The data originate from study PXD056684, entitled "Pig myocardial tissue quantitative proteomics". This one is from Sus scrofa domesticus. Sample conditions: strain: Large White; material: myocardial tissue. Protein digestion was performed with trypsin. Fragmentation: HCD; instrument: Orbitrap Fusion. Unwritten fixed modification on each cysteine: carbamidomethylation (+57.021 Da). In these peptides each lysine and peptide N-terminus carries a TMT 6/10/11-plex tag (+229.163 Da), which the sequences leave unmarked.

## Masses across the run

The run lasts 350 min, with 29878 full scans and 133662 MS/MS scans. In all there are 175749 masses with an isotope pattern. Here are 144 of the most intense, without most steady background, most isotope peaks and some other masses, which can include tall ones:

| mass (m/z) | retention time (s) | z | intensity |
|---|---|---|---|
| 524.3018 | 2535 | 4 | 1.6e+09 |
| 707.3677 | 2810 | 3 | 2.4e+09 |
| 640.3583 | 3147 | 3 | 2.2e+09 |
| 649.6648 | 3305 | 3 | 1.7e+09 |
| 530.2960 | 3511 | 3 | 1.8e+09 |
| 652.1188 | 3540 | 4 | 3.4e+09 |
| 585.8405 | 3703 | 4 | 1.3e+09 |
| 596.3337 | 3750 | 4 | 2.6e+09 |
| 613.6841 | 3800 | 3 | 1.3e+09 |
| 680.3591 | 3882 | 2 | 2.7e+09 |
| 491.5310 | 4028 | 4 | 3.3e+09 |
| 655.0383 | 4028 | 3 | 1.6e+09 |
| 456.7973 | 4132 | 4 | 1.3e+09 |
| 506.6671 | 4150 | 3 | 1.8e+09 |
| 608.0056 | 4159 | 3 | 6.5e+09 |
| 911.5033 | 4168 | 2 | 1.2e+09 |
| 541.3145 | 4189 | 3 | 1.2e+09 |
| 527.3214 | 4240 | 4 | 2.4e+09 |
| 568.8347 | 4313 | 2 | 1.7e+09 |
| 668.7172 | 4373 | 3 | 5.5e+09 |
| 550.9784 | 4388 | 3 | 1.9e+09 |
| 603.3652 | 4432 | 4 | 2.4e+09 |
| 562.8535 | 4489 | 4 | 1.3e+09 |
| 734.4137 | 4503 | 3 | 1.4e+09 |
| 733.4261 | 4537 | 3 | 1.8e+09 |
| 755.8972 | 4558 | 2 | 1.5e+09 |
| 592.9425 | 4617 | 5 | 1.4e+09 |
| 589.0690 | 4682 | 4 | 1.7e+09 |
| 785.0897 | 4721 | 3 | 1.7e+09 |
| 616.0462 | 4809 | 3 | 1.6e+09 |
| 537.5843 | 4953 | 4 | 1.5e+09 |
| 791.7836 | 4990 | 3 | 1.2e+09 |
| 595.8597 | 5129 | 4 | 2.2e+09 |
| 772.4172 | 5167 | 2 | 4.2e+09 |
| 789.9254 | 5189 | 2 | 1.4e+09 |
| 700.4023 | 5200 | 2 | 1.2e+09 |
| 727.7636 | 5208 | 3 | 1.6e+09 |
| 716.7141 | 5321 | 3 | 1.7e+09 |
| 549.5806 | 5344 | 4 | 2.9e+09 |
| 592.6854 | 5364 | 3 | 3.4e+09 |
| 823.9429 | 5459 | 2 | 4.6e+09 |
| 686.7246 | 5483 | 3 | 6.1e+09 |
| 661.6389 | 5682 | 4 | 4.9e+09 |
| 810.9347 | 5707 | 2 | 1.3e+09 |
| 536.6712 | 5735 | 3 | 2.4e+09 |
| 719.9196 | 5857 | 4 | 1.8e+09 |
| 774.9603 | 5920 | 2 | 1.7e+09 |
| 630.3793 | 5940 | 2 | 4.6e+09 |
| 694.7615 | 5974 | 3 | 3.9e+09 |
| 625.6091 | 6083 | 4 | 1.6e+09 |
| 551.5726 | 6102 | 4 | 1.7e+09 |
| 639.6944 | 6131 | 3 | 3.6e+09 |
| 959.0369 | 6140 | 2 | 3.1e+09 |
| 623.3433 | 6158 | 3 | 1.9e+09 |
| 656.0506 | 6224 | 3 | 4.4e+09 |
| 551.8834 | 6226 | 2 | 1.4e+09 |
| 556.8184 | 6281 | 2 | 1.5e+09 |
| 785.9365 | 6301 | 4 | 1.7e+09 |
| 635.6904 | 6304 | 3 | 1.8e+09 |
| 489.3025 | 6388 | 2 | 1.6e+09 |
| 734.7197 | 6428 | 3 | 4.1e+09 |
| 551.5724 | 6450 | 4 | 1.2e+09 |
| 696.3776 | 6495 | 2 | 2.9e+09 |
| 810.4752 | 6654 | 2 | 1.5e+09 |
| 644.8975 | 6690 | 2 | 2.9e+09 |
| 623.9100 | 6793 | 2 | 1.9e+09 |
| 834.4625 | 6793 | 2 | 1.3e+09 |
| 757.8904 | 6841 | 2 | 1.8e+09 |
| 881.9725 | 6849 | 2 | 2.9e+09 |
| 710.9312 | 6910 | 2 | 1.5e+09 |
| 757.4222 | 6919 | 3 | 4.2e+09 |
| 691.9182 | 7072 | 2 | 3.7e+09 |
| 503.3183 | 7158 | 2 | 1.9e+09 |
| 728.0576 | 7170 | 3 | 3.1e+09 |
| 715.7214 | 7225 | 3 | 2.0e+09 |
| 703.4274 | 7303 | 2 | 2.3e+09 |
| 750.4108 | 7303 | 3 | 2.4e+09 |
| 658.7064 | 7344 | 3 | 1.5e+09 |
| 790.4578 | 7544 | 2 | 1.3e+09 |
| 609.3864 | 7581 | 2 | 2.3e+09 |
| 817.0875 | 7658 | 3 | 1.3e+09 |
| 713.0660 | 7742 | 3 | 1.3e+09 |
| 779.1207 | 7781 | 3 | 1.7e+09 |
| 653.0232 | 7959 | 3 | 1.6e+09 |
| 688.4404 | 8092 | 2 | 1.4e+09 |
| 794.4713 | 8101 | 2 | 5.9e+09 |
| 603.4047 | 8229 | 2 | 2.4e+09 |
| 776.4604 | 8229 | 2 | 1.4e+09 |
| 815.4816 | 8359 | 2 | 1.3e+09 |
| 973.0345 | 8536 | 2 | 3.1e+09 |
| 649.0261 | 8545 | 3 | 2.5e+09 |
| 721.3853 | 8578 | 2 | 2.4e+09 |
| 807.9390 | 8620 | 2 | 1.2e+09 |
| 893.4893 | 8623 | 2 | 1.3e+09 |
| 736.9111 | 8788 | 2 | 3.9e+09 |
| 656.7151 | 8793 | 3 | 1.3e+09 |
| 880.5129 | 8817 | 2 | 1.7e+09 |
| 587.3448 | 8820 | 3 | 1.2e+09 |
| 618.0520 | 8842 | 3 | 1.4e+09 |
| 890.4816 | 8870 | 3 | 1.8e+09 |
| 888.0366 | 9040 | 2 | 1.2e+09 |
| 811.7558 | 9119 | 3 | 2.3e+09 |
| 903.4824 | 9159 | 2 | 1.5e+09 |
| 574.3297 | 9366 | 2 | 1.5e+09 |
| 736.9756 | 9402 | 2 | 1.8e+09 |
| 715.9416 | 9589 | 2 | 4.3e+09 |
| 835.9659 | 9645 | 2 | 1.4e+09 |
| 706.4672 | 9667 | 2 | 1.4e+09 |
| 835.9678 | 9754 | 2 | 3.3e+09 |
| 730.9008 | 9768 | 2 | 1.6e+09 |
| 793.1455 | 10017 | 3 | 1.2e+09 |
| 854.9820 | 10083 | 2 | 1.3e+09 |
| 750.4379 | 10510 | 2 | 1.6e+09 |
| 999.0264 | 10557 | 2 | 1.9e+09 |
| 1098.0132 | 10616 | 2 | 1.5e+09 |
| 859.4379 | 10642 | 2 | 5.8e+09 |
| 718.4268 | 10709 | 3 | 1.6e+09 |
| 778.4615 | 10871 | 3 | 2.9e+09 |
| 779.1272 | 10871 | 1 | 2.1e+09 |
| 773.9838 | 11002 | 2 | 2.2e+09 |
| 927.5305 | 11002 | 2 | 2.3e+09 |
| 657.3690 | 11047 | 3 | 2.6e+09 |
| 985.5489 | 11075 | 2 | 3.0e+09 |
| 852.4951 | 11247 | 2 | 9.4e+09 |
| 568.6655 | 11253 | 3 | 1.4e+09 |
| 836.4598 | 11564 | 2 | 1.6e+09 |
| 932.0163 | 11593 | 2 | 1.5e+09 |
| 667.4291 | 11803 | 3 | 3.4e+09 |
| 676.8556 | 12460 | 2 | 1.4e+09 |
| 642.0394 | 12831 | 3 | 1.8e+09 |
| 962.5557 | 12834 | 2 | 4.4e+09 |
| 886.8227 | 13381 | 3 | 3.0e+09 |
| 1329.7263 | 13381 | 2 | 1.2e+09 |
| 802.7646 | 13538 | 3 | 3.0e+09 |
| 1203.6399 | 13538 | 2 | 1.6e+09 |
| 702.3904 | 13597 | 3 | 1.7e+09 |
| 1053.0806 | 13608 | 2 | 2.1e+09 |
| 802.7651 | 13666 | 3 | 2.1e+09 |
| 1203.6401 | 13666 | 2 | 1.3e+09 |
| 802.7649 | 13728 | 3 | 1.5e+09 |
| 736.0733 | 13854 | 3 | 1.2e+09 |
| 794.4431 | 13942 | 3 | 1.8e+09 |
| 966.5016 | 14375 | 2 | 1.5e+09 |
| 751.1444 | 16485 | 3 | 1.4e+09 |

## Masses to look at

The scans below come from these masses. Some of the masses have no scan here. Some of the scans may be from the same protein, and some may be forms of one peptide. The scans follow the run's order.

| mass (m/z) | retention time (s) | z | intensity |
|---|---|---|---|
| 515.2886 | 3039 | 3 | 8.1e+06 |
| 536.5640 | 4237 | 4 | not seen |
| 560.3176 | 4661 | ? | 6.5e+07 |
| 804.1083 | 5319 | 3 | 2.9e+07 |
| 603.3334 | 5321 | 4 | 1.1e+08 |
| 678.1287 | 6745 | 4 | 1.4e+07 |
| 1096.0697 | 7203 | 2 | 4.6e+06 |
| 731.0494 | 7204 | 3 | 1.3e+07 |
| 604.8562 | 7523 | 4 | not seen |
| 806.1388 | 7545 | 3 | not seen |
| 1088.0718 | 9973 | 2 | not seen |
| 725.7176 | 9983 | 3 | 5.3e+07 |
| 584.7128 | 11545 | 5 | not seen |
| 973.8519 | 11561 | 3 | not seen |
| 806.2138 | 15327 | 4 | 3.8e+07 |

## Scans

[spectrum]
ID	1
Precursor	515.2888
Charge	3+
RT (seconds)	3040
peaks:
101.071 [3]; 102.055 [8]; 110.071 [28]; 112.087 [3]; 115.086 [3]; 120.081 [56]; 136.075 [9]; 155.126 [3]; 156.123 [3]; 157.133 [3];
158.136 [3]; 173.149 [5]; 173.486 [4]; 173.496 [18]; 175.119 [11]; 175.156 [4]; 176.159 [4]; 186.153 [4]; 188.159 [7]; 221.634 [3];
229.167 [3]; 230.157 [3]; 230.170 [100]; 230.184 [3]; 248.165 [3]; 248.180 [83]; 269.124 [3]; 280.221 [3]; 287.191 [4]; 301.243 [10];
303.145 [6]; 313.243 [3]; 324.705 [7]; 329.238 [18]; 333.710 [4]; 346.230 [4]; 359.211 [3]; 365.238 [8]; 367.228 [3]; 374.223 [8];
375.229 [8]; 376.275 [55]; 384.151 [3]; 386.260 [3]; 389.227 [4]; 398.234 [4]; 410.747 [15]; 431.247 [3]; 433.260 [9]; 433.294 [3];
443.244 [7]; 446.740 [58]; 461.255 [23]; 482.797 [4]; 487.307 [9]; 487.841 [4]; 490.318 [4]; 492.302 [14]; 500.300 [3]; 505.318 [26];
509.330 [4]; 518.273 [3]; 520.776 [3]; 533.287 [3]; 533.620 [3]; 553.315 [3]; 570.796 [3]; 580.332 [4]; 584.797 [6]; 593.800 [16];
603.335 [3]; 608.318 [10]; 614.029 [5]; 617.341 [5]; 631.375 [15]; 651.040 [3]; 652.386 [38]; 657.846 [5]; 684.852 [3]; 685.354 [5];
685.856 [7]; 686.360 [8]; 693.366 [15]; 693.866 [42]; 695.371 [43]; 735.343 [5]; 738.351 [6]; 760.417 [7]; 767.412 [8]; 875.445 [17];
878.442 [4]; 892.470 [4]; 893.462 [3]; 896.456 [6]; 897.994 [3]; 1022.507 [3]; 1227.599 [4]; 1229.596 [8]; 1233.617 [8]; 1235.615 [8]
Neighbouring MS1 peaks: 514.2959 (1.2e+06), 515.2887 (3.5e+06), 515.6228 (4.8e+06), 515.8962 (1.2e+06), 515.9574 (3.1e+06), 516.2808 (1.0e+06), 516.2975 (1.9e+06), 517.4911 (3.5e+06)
Leading candidate: VYREDFEK
Est. probability: 99%
Not ruled out: -
From: Nebulette isoform 1 (A0A480EV78)
Labelled peaks:
| m/z | ion |
|---|---|
| 376.275 | y1 +K |
| 505.318 | y2 +E |
| 652.386 | y3 +F |
| 767.412 | y4 +D |
| 896.456 | y5 +E |
| 608.318 | y7^2+ +YR |
| 329.238 | b1 +V |
| 492.302 | b2 +Y |
| 324.705 | b3^2+ +R |
| 389.227 | b4^2+ +E |
| 892.470 | b5 +D |
| 446.740 | b5^2+ |
| 584.797 | b7^2+ +FE |
| 487.307 | y2-H2O |
| 878.442 | y5-H2O |
| 518.273 | y6-NH3^2+ |
| 631.375 | b3-NH3 |
| 760.417 | b4-NH3 |
| 875.445 | b5-NH3 |
| 1022.507 | b6-NH3 |
| 301.243 | a1 |
| 102.055 | imm(E) |
| 112.087 | imm(R-NH3) |
| 120.081 | imm(F) |
| 136.075 | imm(Y) |
| 230.170 | whole tag |

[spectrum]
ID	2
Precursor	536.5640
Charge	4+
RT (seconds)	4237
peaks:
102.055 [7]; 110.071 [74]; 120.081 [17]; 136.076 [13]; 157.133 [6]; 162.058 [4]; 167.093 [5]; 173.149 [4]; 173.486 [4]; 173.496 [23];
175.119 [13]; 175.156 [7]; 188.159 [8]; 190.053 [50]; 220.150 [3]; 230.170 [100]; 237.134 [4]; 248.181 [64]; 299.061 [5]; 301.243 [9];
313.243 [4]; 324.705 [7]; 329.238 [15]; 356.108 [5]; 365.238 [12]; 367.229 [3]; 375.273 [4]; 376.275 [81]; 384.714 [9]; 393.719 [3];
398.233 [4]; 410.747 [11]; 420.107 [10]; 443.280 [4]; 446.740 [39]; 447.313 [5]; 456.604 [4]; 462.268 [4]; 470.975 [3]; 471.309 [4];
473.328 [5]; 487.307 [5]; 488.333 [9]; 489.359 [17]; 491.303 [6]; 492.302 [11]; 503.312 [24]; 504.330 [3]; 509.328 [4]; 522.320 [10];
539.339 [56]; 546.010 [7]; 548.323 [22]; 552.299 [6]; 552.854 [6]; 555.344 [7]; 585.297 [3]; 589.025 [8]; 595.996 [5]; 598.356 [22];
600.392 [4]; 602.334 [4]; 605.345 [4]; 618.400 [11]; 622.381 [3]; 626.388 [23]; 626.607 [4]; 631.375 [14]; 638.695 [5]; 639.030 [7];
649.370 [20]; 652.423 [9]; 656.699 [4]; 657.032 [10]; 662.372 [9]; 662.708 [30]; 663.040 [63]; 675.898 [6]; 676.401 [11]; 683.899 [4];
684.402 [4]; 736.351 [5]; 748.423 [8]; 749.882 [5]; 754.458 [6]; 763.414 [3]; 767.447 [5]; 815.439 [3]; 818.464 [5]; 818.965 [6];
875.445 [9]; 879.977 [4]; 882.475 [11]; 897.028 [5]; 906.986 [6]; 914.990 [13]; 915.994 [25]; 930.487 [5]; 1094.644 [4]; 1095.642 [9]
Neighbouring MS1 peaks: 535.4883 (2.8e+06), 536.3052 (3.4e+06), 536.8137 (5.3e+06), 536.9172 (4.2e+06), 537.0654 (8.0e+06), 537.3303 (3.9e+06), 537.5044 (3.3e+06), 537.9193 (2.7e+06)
Relative to scan 1, the neutral mass is about 599.38 Da heavier. Recurring here: that scan's b1, b2, b3^2+, b5^2+ and y1.
Leading candidate: VYREDFEKEIK
Est. probability: 99%
Not ruled out: -
From: Nebulette isoform 1 (A0A480EV78)
Labelled peaks:
| m/z | ion |
|---|---|
| 376.275 | y1 +K |
| 489.359 | y2 +I |
| 618.400 | y3 +E |
| 488.333 | y4^2+ +K |
| 552.854 | y5^2+ +E |
| 626.388 | y6^2+ +F |
| 683.899 | y7^2+ +D |
| 748.423 | y8^2+ +E |
| 329.238 | b1 +V |
| 492.302 | b2 +Y |
| 324.705 | b3^2+ +R |
| 446.740 | b5^2+ +ED |
| 552.299 | b9^3+ |
| 600.392 | y3-H2O |
| 631.375 | b3-NH3 |
| 875.445 | b5-NH3 |
| 301.243 | a1 |
| 763.414 | int FEKE |
| 102.055 | imm(E) |
| 120.081 | imm(F) |
| 136.076 | imm(Y) |
| 230.170 | whole tag |
| 684.402 | y7^2+ isotope |

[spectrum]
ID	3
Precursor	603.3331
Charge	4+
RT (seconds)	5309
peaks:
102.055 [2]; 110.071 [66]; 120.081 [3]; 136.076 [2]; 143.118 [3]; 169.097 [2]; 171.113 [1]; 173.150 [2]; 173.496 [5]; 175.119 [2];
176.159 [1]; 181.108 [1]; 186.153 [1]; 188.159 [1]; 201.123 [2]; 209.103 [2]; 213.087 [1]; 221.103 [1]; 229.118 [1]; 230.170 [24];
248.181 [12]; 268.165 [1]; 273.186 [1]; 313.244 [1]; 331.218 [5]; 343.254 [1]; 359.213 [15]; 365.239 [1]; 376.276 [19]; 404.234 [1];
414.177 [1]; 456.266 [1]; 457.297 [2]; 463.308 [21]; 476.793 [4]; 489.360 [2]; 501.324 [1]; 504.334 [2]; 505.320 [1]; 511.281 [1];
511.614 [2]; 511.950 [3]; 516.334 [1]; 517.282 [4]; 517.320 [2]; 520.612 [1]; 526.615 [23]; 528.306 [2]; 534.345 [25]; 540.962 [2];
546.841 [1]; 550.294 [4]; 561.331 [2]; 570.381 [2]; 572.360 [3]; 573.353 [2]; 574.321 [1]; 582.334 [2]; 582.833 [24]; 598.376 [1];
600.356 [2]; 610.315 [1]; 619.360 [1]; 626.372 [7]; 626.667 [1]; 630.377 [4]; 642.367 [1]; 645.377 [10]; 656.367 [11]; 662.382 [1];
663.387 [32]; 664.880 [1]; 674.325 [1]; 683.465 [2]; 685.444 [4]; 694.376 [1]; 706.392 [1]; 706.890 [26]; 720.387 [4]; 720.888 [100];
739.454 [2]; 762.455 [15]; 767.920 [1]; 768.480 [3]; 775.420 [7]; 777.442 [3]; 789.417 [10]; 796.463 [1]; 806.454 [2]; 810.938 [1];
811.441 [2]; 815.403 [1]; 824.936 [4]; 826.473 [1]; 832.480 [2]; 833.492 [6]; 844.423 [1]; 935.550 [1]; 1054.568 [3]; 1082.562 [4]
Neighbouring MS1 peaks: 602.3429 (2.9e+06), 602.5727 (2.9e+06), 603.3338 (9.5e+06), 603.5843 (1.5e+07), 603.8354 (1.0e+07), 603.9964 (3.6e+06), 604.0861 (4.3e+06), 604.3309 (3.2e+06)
Leading candidate: EPAVIGRPDFEHAVEASK
Est. probability: 99%
Not ruled out: -
From: Nebulette isoform 1 (A0A480EV78)
Labelled peaks:
| m/z | ion |
|---|---|
| 376.276 | y1 +K |
| 463.308 | y2 +S |
| 534.345 | y3 +A |
| 663.387 | y4 +E |
| 762.455 | y5 +V |
| 833.492 | y6 +A |
| 359.213 | b1 +E |
| 456.266 | b2 +P |
| 626.372 | b4 +AV |
| 739.454 | b5 +I |
| 476.793 | b7^2+ +GR |
| 582.833 | b9^2+ +PD |
| 656.367 | b10^2+ +F |
| 720.888 | b11^2+ +E |
| 789.417 | b12^2+ +H |
| 526.615 | b12^3+ |
| 824.936 | b13^2+ +A |
| 516.334 | y3-H2O |
| 517.320 | y3-NH3 |
| 645.377 | y4-H2O |
| 1082.562 | y8-NH3 |
| 935.550 | b7-NH3 |
| 574.321 | b9-NH3^2+ |
| 331.218 | a1 |
| 598.376 | a4 |
| 143.118 | int AV-CO |
| 169.097 | int PA |
| 171.113 | int AV |
| 181.108 | int HA-CO |
| 201.123 | int VE-CO |
| 209.103 | int HA |
| 213.087 | int PD |
| 229.118 | int VE |
| 268.165 | int PAV |
| 414.177 | int FEH |
| 102.055 | imm(E) |
| 110.071 | imm(H) |
| 120.081 | imm(F) |
| 230.170 | whole tag |
Probable co-eluting peptide: LTGAIM[Oxidation]HFGNM[Oxidation]K, 3+, precursor 604.00. Ions: b3 501.324, b4 572.360, b5 685.444, y4 694.376, b6 832.480

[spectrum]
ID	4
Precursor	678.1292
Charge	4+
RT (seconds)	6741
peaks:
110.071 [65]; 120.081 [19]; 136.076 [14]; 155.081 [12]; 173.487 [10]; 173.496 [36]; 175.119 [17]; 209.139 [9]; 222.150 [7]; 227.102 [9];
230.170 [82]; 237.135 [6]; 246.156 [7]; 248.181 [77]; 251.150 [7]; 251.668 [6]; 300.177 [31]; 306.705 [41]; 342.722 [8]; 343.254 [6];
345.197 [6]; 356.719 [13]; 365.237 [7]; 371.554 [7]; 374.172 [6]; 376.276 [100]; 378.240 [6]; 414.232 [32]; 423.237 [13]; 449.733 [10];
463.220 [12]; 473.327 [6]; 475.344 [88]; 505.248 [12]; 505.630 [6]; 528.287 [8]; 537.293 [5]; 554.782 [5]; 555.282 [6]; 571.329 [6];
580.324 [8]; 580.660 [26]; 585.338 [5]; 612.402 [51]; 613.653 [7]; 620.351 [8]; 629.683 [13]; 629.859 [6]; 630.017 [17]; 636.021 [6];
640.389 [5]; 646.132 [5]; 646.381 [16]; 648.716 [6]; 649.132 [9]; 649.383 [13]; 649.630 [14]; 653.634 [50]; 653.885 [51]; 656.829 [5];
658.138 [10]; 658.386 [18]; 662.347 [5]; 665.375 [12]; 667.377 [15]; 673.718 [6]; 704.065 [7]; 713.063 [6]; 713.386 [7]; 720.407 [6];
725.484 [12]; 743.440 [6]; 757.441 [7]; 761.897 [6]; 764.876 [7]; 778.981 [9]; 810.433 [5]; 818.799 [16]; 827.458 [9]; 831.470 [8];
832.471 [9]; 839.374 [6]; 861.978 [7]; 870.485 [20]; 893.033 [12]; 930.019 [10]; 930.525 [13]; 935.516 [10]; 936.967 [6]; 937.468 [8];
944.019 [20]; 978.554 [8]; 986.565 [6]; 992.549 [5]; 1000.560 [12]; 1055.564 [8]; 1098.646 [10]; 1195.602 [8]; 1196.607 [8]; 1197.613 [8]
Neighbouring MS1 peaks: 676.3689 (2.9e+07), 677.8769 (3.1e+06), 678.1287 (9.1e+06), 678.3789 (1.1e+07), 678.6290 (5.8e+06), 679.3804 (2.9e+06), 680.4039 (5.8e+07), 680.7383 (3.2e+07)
Leading candidate: GRSS[Phospho]LDLDKTPEFLHVK
Est. probability: 70%
Not ruled out: GRS[Phospho]SLDLDKTPEFLHVK (30%)
The peaks do not settle the modification site.
From: Nebulette isoform 1 (A0A480EV78)
Labelled peaks, assuming the first:
| m/z | ion |
|---|---|
| 376.276 | y1 +K |
| 475.344 | y2 +V |
| 612.402 | y3 +H |
| 306.705 | y3^2+ |
| 725.484 | y4 +L |
| 1098.646 | y7 +PEF |
| 778.981 | y9^2+ +KT |
| 893.033 | y11^2+ +LD |
| 222.150 | b2^2+ +GR |
| 463.220 | b6^2+ |
| 662.347 | b13^3+ |
| 300.177 | b4-H3PO4^2+ |
| 356.719 | b5-H3PO4^2+ |
| 827.458 | b6-H3PO4 |
| 414.232 | b6-H3PO4^2+ |
| 1055.564 | b8-H3PO4 |
| 528.287 | b8-H3PO4^2+ |
| 757.441 | b10-H3PO4^2+ |
| 870.485 | b12-H3PO4^2+ |
| 944.019 | b13-H3PO4^2+ |
| 1000.560 | b14-H3PO4^2+ |
| 653.634 | parent-H3PO4^4+ |
| 209.139 | int HV-CO |
| 227.102 | int PE |
| 237.135 | int HV |
| 251.150 | int LH |
| 374.172 | int PEF |
| 110.071 | imm(H) |
| 120.081 | imm(F) |
| 230.170 | whole tag |
| 653.885 | parent-H3PO4^4+ isotope |

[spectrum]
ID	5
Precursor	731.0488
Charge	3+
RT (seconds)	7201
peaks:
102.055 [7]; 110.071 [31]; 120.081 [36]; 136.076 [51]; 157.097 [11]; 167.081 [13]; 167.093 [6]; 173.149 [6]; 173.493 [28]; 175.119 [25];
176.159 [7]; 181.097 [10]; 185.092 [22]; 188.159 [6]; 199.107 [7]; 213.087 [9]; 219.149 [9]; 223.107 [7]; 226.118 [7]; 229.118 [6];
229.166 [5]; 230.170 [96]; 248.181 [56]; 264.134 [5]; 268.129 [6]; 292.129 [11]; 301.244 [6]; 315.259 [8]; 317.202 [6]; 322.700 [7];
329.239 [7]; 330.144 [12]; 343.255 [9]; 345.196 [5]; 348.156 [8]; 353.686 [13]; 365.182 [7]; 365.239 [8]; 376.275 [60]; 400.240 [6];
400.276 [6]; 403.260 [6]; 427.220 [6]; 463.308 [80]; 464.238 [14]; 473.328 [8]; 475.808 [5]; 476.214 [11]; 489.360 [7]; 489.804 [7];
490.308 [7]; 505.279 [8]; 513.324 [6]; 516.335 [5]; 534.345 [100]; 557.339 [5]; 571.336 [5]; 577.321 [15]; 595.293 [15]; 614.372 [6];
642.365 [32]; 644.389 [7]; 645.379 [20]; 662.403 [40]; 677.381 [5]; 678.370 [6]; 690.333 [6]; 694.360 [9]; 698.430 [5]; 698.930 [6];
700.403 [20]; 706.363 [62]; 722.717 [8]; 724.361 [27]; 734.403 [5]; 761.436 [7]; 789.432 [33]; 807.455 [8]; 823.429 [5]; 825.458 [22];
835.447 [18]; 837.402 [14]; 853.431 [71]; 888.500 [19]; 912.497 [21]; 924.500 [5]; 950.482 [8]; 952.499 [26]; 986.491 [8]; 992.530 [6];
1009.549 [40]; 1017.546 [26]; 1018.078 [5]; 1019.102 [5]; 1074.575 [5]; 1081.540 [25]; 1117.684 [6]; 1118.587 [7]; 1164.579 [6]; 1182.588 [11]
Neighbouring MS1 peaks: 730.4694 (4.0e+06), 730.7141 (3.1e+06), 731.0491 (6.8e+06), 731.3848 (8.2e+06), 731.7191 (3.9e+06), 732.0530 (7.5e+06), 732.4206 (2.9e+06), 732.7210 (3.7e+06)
Leading candidate: SM[Oxidation]LEFVETPSYQASK
Est. probability: 99%
Not ruled out: -
From: Nebulette isoform 1 (A0A480EV78)
Labelled peaks:
| m/z | ion |
|---|---|
| 376.275 | y1 +K |
| 463.308 | y2 +S |
| 534.345 | y3 +A |
| 662.403 | y4 +Q |
| 825.458 | y5 +Y |
| 912.497 | y6 +S |
| 1009.549 | y7 +P |
| 505.279 | y7^2+ |
| 317.202 | b1 +S |
| 464.238 | b2 +M[Oxidation] |
| 577.321 | b3 +L |
| 706.363 | b4 +E |
| 853.431 | b5 +F |
| 952.499 | b6 +V |
| 1081.540 | b7 +E |
| 1182.588 | b8 +T |
| 516.335 | y3-H2O |
| 644.389 | y4-H2O |
| 645.379 | y4-NH3 |
| 322.700 | y4-H2O^2+ |
| 807.455 | y5-H2O |
| 992.530 | y7-NH3 |
| 400.240 | b2-CH4SO |
| 513.324 | b3-CH4SO |
| 642.365 | b4-CH4SO |
| 789.432 | b5-CH4SO |
| 888.500 | b6-CH4SO |
| 1017.546 | b7-CH4SO |
| 1118.587 | b8-CH4SO |
| 1164.579 | b8-H2O |
| 678.370 | a4 |
| 924.500 | a6 |
| 157.097 | int PS-CO |
| 167.081 | int PS-H2O |
| 181.097 | int TP-H2O |
| 185.092 | int PS |
| 199.107 | int TP |
| 229.118 | int VE |
| 264.134 | int YQ-CO |
| 292.129 | int YQ |
| 330.144 | int PSY-H2O |
| 348.156 | int PSY |
| 427.220 | int VETP |
| 476.214 | int PSYQ |
| 102.055 | imm(E) |
| 120.081 | imm(F) |
| 136.076 | imm(Y) |
| 230.170 | whole tag |

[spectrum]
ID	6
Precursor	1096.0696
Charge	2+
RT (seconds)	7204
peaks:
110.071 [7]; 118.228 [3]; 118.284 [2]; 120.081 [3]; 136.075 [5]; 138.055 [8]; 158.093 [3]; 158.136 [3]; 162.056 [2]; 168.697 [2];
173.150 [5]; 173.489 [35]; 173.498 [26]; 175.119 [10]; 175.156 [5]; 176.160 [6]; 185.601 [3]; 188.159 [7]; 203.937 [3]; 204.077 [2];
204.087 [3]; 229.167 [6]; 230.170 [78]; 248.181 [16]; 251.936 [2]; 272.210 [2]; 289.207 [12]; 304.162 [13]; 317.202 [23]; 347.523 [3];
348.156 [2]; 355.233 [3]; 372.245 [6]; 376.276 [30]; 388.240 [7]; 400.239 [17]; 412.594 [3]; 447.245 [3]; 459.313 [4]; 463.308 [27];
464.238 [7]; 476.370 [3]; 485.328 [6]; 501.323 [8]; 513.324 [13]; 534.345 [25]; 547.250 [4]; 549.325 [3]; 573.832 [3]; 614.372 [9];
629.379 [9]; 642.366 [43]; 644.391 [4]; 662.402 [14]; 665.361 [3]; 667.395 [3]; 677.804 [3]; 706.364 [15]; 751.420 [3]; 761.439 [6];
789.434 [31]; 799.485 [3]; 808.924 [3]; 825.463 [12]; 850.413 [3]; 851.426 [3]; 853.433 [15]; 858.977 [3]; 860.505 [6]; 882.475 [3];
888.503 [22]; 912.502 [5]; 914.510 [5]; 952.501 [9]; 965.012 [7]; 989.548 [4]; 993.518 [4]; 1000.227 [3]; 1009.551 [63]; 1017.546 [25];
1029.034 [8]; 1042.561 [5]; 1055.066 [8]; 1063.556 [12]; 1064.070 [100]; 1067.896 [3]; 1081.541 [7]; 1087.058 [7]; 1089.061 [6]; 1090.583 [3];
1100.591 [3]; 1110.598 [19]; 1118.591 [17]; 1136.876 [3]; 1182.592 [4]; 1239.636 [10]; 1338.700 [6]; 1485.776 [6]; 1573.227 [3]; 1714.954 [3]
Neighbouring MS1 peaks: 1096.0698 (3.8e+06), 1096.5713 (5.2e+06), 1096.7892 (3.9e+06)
Same neutral mass as scan 5, at another charge and at about the same time. Recurring here: scan 5's b8, y1, y2, y3, y4, y5, y6 and y7.
Leading candidate: SM[Oxidation]LEFVETPSYQASK
Est. probability: 99%
Not ruled out: -
From: Nebulette isoform 1 (A0A480EV78)
Labelled peaks:
| m/z | ion |
|---|---|
| 376.276 | y1 +K |
| 463.308 | y2 +S |
| 534.345 | y3 +A |
| 662.402 | y4 +Q |
| 825.463 | y5 +Y |
| 912.502 | y6 +S |
| 1009.551 | y7 +P |
| 1110.598 | y8 +T |
| 1239.636 | y9 +E |
| 1338.700 | y10 +V |
| 1485.776 | y11 +F |
| 317.202 | b1 +S |
| 464.238 | b2 +M[Oxidation] |
| 706.364 | b4 +LE |
| 853.433 | b5 +F |
| 952.501 | b6 +V |
| 1081.541 | b7 +E |
| 1182.592 | b8 +T |
| 644.391 | y4-H2O |
| 400.239 | b2-CH4SO |
| 513.324 | b3-CH4SO |
| 642.366 | b4-CH4SO |
| 789.434 | b5-CH4SO |
| 888.503 | b6-CH4SO |
| 1017.546 | b7-CH4SO |
| 1118.591 | b8-CH4SO |
| 289.207 | a1 |
| 549.325 | a3 |
| 1064.070 | parent-CH4SO^2+ |
| 1087.058 | parent-H2O^2+ |
| 348.156 | int PSY |
| 547.250 | int PSYQA |
| 120.081 | imm(F) |
| 136.075 | imm(Y) |
| 230.170 | whole tag |

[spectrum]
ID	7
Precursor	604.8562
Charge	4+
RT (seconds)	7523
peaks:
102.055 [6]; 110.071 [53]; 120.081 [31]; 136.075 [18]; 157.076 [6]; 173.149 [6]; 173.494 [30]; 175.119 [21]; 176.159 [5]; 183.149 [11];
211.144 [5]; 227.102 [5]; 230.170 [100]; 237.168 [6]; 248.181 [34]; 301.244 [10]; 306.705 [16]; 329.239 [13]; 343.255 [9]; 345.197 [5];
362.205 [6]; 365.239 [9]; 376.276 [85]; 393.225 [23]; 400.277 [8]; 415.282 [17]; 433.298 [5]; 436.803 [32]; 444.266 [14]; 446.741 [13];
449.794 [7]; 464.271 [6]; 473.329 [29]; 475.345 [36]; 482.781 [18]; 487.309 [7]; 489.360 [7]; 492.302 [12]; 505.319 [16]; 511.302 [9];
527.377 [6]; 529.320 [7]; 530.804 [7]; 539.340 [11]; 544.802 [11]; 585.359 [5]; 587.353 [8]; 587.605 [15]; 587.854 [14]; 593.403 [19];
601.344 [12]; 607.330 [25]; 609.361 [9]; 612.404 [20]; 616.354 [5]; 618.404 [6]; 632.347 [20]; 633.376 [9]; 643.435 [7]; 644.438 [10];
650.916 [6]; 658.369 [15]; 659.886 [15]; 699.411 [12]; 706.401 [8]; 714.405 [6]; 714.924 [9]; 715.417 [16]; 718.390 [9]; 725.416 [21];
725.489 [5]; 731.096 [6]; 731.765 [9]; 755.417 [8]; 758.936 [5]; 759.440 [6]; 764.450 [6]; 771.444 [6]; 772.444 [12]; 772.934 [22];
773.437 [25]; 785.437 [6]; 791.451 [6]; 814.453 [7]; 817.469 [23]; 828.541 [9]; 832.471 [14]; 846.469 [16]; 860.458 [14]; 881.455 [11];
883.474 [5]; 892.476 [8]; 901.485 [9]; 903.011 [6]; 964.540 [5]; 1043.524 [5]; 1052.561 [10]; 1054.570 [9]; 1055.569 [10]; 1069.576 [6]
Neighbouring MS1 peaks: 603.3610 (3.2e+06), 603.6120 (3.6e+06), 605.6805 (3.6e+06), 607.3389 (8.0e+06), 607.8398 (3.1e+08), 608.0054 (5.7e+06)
Leading candidate: SSLDLDKTPEFLHVK
Est. probability: 99%
Not ruled out: -
From: Nebulette isoform 1 (A0A480EV78)
Labelled peaks:
| m/z | ion |
|---|---|
| 376.276 | y1 +K |
| 475.345 | y2 +V |
| 612.404 | y3 +H |
| 306.705 | y3^2+ |
| 725.489 | y4 +L |
| 632.347 | b4 |
| 860.458 | b6 +LD |
| 609.361 | b7^2+ +K |
| 659.886 | b8^2+ +T |
| 772.934 | b10^2+ +PE |
| 846.469 | b11^2+ +F |
| 903.011 | b12^2+ +L |
| 492.302 | y6-H2O^2+ |
| 699.411 | b9-H2O^2+ |
| 102.055 | imm(E) |
| 110.071 | imm(H) |
| 120.081 | imm(F) |
| 230.170 | whole tag |
| 773.437 | b10^2+ isotope |

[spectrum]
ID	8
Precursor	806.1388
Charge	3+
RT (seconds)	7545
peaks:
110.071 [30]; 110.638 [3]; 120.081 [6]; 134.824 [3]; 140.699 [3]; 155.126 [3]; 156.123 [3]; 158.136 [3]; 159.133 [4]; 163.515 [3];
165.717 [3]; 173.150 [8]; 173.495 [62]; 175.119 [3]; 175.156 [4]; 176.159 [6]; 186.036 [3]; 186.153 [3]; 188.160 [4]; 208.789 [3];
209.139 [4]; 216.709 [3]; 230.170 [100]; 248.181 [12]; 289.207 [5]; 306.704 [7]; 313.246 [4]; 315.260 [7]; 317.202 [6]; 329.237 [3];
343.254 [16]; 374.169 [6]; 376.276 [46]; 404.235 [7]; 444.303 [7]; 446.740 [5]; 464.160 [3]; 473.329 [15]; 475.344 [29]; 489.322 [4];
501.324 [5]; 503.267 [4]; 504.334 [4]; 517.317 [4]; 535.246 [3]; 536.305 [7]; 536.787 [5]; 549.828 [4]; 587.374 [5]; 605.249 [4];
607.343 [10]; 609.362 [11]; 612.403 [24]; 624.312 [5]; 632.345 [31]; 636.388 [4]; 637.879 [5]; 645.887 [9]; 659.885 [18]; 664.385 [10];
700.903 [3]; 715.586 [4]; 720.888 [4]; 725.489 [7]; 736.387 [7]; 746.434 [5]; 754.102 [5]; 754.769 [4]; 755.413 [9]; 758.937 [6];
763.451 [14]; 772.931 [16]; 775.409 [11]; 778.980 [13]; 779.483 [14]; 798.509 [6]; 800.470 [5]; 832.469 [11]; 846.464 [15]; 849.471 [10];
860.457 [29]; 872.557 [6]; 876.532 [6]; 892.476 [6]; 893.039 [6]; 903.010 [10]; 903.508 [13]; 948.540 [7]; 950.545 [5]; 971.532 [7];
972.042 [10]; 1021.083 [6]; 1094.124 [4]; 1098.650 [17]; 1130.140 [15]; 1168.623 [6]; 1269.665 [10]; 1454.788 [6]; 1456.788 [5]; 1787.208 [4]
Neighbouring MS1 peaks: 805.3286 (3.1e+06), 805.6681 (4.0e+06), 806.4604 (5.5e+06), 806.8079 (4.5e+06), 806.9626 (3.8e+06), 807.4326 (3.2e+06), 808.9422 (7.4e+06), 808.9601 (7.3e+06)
The same neutral mass as scan 7, at another charge and at about the same time. Shared peaks include that scan's b10^2+, b11^2+, b12^2+, y1, y2, y3, y3^2+ and y4.
Leading candidate: SSLDLDKTPEFLHVK
Est. probability: 99%
Not ruled out: -
From: Nebulette isoform 1 (A0A480EV78)
Labelled peaks:
| m/z | ion |
|---|---|
| 376.276 | y1 +K |
| 475.344 | y2 +V |
| 612.403 | y3 +H |
| 306.704 | y3^2+ |
| 725.489 | y4 +L |
| 872.557 | y5 +F |
| 1098.650 | y7 +PE |
| 549.828 | y7^2+ |
| 778.980 | y9^2+ +KT |
| 893.039 | y11^2+ +LD |
| 950.545 | y12^2+ +D |
| 317.202 | b1 +S |
| 404.235 | b2 +S |
| 517.317 | b3 +L |
| 632.345 | b4 +D |
| 860.457 | b6 +LD |
| 609.362 | b7^2+ +K |
| 659.885 | b8^2+ +T |
| 772.931 | b10^2+ +PE |
| 846.464 | b11^2+ +F |
| 903.010 | b12^2+ +L |
| 971.532 | b13^2+ +H |
| 1021.083 | b14^2+ +V |
| 289.207 | a1 |
| 489.322 | a3 |
| 800.470 | parent-NH3^3+ |
| 374.169 | int PEF |
| 624.312 | int PEFLH |
| 110.071 | imm(H) |
| 120.081 | imm(F) |
| 230.170 | whole tag |
| 779.483 | y9^2+ isotope |
| 903.508 | b12^2+ isotope |
| 972.042 | b13^2+ isotope |
Probable co-eluting peptide: LTGYVLEACK, 2+, precursor 806.46. Ions: b2 444.303, b3 501.324, y2 536.305, y3 607.343, b4 664.385, y4 736.387, b5 763.451, y5 849.471, y6 948.540, y8 1168.623, y9 1269.665

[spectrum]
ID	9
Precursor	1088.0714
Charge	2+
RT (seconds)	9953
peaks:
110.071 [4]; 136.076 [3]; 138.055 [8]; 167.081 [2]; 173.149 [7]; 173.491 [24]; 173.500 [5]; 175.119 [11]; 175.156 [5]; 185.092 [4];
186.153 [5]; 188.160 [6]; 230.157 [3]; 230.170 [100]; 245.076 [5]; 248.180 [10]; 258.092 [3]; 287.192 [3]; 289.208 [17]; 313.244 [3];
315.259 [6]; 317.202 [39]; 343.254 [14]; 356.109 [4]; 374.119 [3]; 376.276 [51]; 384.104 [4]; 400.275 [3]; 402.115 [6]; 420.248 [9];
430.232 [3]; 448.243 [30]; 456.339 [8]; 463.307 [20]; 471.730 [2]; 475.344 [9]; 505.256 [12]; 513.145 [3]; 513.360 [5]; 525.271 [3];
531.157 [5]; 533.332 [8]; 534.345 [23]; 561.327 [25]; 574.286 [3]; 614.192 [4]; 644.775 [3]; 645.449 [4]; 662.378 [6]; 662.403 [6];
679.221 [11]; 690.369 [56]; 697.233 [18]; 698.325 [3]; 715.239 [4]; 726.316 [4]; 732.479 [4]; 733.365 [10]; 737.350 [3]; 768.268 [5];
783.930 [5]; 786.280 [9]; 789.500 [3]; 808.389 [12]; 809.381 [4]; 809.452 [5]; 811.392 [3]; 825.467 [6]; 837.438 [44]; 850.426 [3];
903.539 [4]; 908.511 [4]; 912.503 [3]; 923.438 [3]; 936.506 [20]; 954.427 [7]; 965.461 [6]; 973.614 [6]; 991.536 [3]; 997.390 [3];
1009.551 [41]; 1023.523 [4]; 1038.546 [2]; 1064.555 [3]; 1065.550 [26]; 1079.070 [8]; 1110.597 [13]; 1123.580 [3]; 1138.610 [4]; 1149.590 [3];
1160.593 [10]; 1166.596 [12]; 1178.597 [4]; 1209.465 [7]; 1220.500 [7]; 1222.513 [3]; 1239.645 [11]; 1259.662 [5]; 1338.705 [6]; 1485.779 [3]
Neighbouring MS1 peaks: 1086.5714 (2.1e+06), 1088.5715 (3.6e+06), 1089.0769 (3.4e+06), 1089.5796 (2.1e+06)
Relative to scan 5, the neutral mass is about 16.00 Da lighter. Recurring here: scan 5's b1, y1, y2, y3, y4, y5, y6 and y7. Moved by the same mass: scan 5's b2 to 448.243, b3 to 561.327, b4 to 690.369, b5 to 837.438, b6 to 936.506.
Leading candidate: SMLEFVETPSYQASK
Est. probability: 99%
Not ruled out: -
From: Nebulette isoform 1 (A0A480EV78)
Labelled peaks:
| m/z | ion |
|---|---|
| 376.276 | y1 +K |
| 463.307 | y2 +S |
| 534.345 | y3 +A |
| 662.403 | y4 +Q |
| 825.467 | y5 +Y |
| 912.503 | y6 +S |
| 1009.551 | y7 +P |
| 1110.597 | y8 +T |
| 1239.645 | y9 +E |
| 1338.705 | y10 +V |
| 1485.779 | y11 +F |
| 317.202 | b1 +S |
| 448.243 | b2 +M |
| 561.327 | b3 +L |
| 690.369 | b4 +E |
| 837.438 | b5 +F |
| 936.506 | b6 +V |
| 1065.550 | b7 +E |
| 1166.596 | b8 +T |
| 991.536 | y7-H2O |
| 430.232 | b2-H2O |
| 289.208 | a1 |
| 420.248 | a2 |
| 533.332 | a3 |
| 662.378 | a4 |
| 908.511 | a6 |
| 1079.070 | parent-H2O^2+ |
| 167.081 | int PS-H2O |
| 185.092 | int PS |
| 136.076 | imm(Y) |
| 230.170 | whole tag |

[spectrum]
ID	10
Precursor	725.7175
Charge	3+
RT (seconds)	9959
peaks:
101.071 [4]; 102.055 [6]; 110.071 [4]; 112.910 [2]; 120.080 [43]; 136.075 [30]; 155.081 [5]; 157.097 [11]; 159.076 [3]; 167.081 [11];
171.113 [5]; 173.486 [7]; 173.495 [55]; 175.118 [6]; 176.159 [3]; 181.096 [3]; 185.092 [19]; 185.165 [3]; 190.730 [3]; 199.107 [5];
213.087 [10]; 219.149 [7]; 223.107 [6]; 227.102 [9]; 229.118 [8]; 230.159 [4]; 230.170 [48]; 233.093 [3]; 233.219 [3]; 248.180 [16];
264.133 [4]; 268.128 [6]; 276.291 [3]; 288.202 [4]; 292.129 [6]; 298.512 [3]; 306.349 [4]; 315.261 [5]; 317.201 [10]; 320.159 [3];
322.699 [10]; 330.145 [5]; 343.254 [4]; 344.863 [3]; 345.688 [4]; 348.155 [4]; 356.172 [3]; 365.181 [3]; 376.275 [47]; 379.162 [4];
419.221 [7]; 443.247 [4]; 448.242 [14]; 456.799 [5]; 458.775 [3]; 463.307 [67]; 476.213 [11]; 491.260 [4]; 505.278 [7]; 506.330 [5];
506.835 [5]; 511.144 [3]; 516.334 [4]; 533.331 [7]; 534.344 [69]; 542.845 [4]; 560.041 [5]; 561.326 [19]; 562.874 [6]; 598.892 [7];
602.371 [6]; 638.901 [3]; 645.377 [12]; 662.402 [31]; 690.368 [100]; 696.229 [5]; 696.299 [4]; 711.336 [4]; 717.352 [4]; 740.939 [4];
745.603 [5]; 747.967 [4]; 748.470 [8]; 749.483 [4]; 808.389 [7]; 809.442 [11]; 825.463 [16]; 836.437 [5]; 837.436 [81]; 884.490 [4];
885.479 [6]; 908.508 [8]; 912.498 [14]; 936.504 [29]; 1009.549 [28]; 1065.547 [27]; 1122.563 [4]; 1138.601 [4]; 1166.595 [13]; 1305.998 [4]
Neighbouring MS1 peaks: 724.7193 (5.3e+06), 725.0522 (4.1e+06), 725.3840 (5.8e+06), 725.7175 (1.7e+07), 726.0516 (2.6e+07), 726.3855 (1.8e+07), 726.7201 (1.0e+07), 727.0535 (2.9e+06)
The same neutral mass as scan 9, at another charge and at about the same time. Recurring here: scan 9's b8, y1, y2, y3, y4, y5, y6 and y7.
Leading candidate: SMLEFVETPSYQASK
Est. probability: 99%
Not ruled out: -
From: Nebulette isoform 1 (A0A480EV78)
Labelled peaks:
| m/z | ion |
|---|---|
| 376.275 | y1 +K |
| 463.307 | y2 +S |
| 534.344 | y3 +A |
| 662.402 | y4 +Q |
| 825.463 | y5 +Y |
| 912.498 | y6 +S |
| 1009.549 | y7 +P |
| 505.278 | y7^2+ |
| 317.201 | b1 +S |
| 448.242 | b2 +M |
| 561.326 | b3 +L |
| 690.368 | b4 +E |
| 837.436 | b5 +F |
| 936.504 | b6 +V |
| 1065.547 | b7 +E |
| 1166.595 | b8 +T |
| 516.334 | y3-H2O |
| 645.377 | y4-NH3 |
| 322.699 | y4-H2O^2+ |
| 533.331 | a3 |
| 809.442 | a5 |
| 908.508 | a6 |
| 1138.601 | a8 |
| 157.097 | int PS-CO |
| 159.076 | int AS |
| 167.081 | int PS-H2O |
| 171.113 | int TP-CO |
| 181.096 | int TP-H2O |
| 185.092 | int PS |
| 199.107 | int TP |
| 229.118 | int VE |
| 264.133 | int YQ-CO |
| 292.129 | int YQ |
| 330.145 | int PSY-H2O |
| 348.155 | int PSY |
| 379.162 | int SYQ |
| 476.213 | int PSYQ |
| 101.071 | imm(Q) |
| 102.055 | imm(E) |
| 120.080 | imm(F) |
| 136.075 | imm(Y) |
| 230.170 | whole tag |

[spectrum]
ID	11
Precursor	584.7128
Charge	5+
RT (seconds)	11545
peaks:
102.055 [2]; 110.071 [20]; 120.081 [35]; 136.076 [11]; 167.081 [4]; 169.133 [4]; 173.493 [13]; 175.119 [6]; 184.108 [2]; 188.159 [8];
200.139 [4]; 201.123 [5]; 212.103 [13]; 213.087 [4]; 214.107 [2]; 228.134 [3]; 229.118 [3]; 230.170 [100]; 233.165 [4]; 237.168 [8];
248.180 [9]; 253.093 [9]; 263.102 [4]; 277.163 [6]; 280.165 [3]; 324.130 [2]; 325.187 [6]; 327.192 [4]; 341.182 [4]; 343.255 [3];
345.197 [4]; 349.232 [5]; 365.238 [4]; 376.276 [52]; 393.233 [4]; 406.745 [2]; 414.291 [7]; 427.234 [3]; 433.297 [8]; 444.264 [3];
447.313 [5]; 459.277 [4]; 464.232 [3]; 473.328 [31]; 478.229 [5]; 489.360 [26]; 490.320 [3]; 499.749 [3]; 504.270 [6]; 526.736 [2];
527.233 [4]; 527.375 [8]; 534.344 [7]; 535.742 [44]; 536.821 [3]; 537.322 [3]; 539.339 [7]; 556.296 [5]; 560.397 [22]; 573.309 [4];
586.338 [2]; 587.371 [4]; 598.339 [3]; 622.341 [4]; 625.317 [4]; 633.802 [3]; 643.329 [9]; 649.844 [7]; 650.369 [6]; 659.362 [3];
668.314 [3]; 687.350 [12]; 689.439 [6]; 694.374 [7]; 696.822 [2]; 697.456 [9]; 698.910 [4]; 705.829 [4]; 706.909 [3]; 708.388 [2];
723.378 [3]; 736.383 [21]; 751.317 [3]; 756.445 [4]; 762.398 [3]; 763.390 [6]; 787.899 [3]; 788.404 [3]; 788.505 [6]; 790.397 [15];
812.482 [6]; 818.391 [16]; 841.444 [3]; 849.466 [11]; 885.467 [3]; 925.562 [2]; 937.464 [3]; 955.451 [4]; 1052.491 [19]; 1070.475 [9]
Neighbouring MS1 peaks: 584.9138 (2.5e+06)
Leading candidate: DVENMHDPVSGLPNLFLDHALK
Est. probability: 99%
Not ruled out: -
From: Nebulette isoform 1 (A0A480EV78)
Labelled peaks:
| m/z | ion |
|---|---|
| 376.276 | y1 +K |
| 489.360 | y2 +L |
| 560.397 | y3 +A |
| 697.456 | y4 +H |
| 349.232 | y4^2+ |
| 812.482 | y5 +D |
| 406.745 | y5^2+ |
| 925.562 | y6 +L |
| 536.821 | y7^2+ +F |
| 698.910 | y10^2+ +PNL |
| 345.197 | b1 +D |
| 444.264 | b2 +V |
| 573.309 | b3 +E |
| 687.350 | b4 +N |
| 818.391 | b5 +M |
| 955.451 | b6 +H |
| 478.229 | b6^2+ |
| 1070.475 | b7 +D |
| 535.742 | b7^2+ |
| 633.802 | b9^2+ +PV |
| 705.829 | b11^2+ +SG |
| 526.736 | b7-H2O^2+ |
| 527.233 | b7-NH3^2+ |
| 668.314 | b10-H2O^2+ |
| 696.822 | b11-H2O^2+ |
| 324.130 | int DHA |
| 325.187 | int LPN |
| 341.182 | int PVSG |
| 102.055 | imm(E) |
| 110.071 | imm(H) |
| 120.081 | imm(F) |
| 230.170 | whole tag |
| 537.322 | y7^2+ isotope |
Probable co-eluting peptide: YYSFFDLNPK, 3+, precursor 584.65. Ions: y2 473.328, b2 556.296, y3 587.371, b3 643.329, b4 790.397, b5 937.464, b6 1052.491

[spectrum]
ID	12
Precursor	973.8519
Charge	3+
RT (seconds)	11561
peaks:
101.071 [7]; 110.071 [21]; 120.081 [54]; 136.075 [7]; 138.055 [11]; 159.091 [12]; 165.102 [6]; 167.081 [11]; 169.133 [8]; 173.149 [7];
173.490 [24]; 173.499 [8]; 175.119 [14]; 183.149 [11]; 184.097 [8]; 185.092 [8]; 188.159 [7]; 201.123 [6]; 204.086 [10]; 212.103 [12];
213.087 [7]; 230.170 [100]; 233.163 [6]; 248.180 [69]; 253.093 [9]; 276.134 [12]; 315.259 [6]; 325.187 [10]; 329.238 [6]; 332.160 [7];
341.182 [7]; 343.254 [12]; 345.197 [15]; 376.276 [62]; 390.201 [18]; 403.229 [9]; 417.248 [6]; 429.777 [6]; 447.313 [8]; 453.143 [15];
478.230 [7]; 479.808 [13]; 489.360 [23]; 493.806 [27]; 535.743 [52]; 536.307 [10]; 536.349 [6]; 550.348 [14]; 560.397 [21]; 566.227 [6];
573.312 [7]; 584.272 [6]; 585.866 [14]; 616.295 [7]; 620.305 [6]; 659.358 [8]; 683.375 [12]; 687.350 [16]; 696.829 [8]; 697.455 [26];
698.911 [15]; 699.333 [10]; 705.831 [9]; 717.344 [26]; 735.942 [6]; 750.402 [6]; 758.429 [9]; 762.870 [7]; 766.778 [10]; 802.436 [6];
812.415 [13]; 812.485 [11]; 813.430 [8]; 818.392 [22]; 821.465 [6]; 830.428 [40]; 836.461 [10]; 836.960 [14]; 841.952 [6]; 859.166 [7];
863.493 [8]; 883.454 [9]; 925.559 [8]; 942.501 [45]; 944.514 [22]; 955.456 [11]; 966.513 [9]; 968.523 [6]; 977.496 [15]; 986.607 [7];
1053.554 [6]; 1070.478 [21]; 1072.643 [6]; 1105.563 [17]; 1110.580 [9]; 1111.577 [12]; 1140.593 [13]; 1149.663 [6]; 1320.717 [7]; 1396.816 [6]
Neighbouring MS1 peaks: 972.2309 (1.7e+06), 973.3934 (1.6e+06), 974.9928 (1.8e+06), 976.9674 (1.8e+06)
Same neutral mass as scan 11, in a different charge state and at about the same time. Recurring here: that scan's b11^2+, y1, y2, y3, y4, y5, y6 and y10^2+.
Leading candidate: DVENMHDPVSGLPNLFLDHALK
Est. probability: 99%
Not ruled out: -
From: Nebulette isoform 1 (A0A480EV78)
Labelled peaks:
| m/z | ion |
|---|---|
| 376.276 | y1 +K |
| 489.360 | y2 +L |
| 560.397 | y3 +A |
| 697.455 | y4 +H |
| 812.485 | y5 +D |
| 925.559 | y6 +L |
| 1072.643 | y7 +F |
| 1396.816 | y10 +PNL |
| 698.911 | y10^2+ |
| 345.197 | b1 +D |
| 573.312 | b3 +VE |
| 687.350 | b4 +N |
| 818.392 | b5 +M |
| 955.456 | b6 +H |
| 478.230 | b6^2+ |
| 1070.478 | b7 +D |
| 535.743 | b7^2+ |
| 584.272 | b8^2+ +P |
| 705.831 | b11^2+ +VSG |
| 696.829 | b11-H2O^2+ |
| 659.358 | a4 |
| 325.187 | int LPN |
| 341.182 | int PVSG |
| 110.071 | imm(H) |
| 120.081 | imm(F) |
| 230.170 | whole tag |

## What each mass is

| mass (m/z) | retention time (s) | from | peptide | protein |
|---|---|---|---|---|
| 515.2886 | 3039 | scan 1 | VYREDFEK | Nebulette isoform 1 (A0A480EV78) |
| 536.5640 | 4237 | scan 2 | VYREDFEKEIK | Nebulette isoform 1 (A0A480EV78) |
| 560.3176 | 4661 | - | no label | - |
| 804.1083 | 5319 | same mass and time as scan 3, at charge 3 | EPAVIGRPDFEHAVEASK | Nebulette isoform 1 (A0A480EV78) |
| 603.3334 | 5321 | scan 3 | EPAVIGRPDFEHAVEASK | Nebulette isoform 1 (A0A480EV78) |
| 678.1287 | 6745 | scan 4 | GRSS[Phospho]LDLDKTPEFLHVK (site uncertain) | Nebulette isoform 1 (A0A480EV78) |
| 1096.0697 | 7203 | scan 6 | SM[Oxidation]LEFVETPSYQASK | Nebulette isoform 1 (A0A480EV78) |
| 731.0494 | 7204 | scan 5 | SM[Oxidation]LEFVETPSYQASK | Nebulette isoform 1 (A0A480EV78) |
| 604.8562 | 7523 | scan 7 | SSLDLDKTPEFLHVK | Nebulette isoform 1 (A0A480EV78) |
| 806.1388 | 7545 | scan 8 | SSLDLDKTPEFLHVK | Nebulette isoform 1 (A0A480EV78) |
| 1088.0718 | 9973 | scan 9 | SMLEFVETPSYQASK | Nebulette isoform 1 (A0A480EV78) |
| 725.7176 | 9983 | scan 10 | SMLEFVETPSYQASK | Nebulette isoform 1 (A0A480EV78) |
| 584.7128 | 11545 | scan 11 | DVENMHDPVSGLPNLFLDHALK | Nebulette isoform 1 (A0A480EV78) |
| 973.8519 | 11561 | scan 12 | DVENMHDPVSGLPNLFLDHALK | Nebulette isoform 1 (A0A480EV78) |
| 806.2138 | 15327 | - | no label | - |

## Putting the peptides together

- Scans 1, 2, 3, 4, 5, 6, 7, 8, 9, 10, 11 and 12: 7 peptides of Nebulette isoform 1 (A0A480EV78). These scans cover residues 207-224, 272-293, 349-363 and 373-400 of its 1013 residues.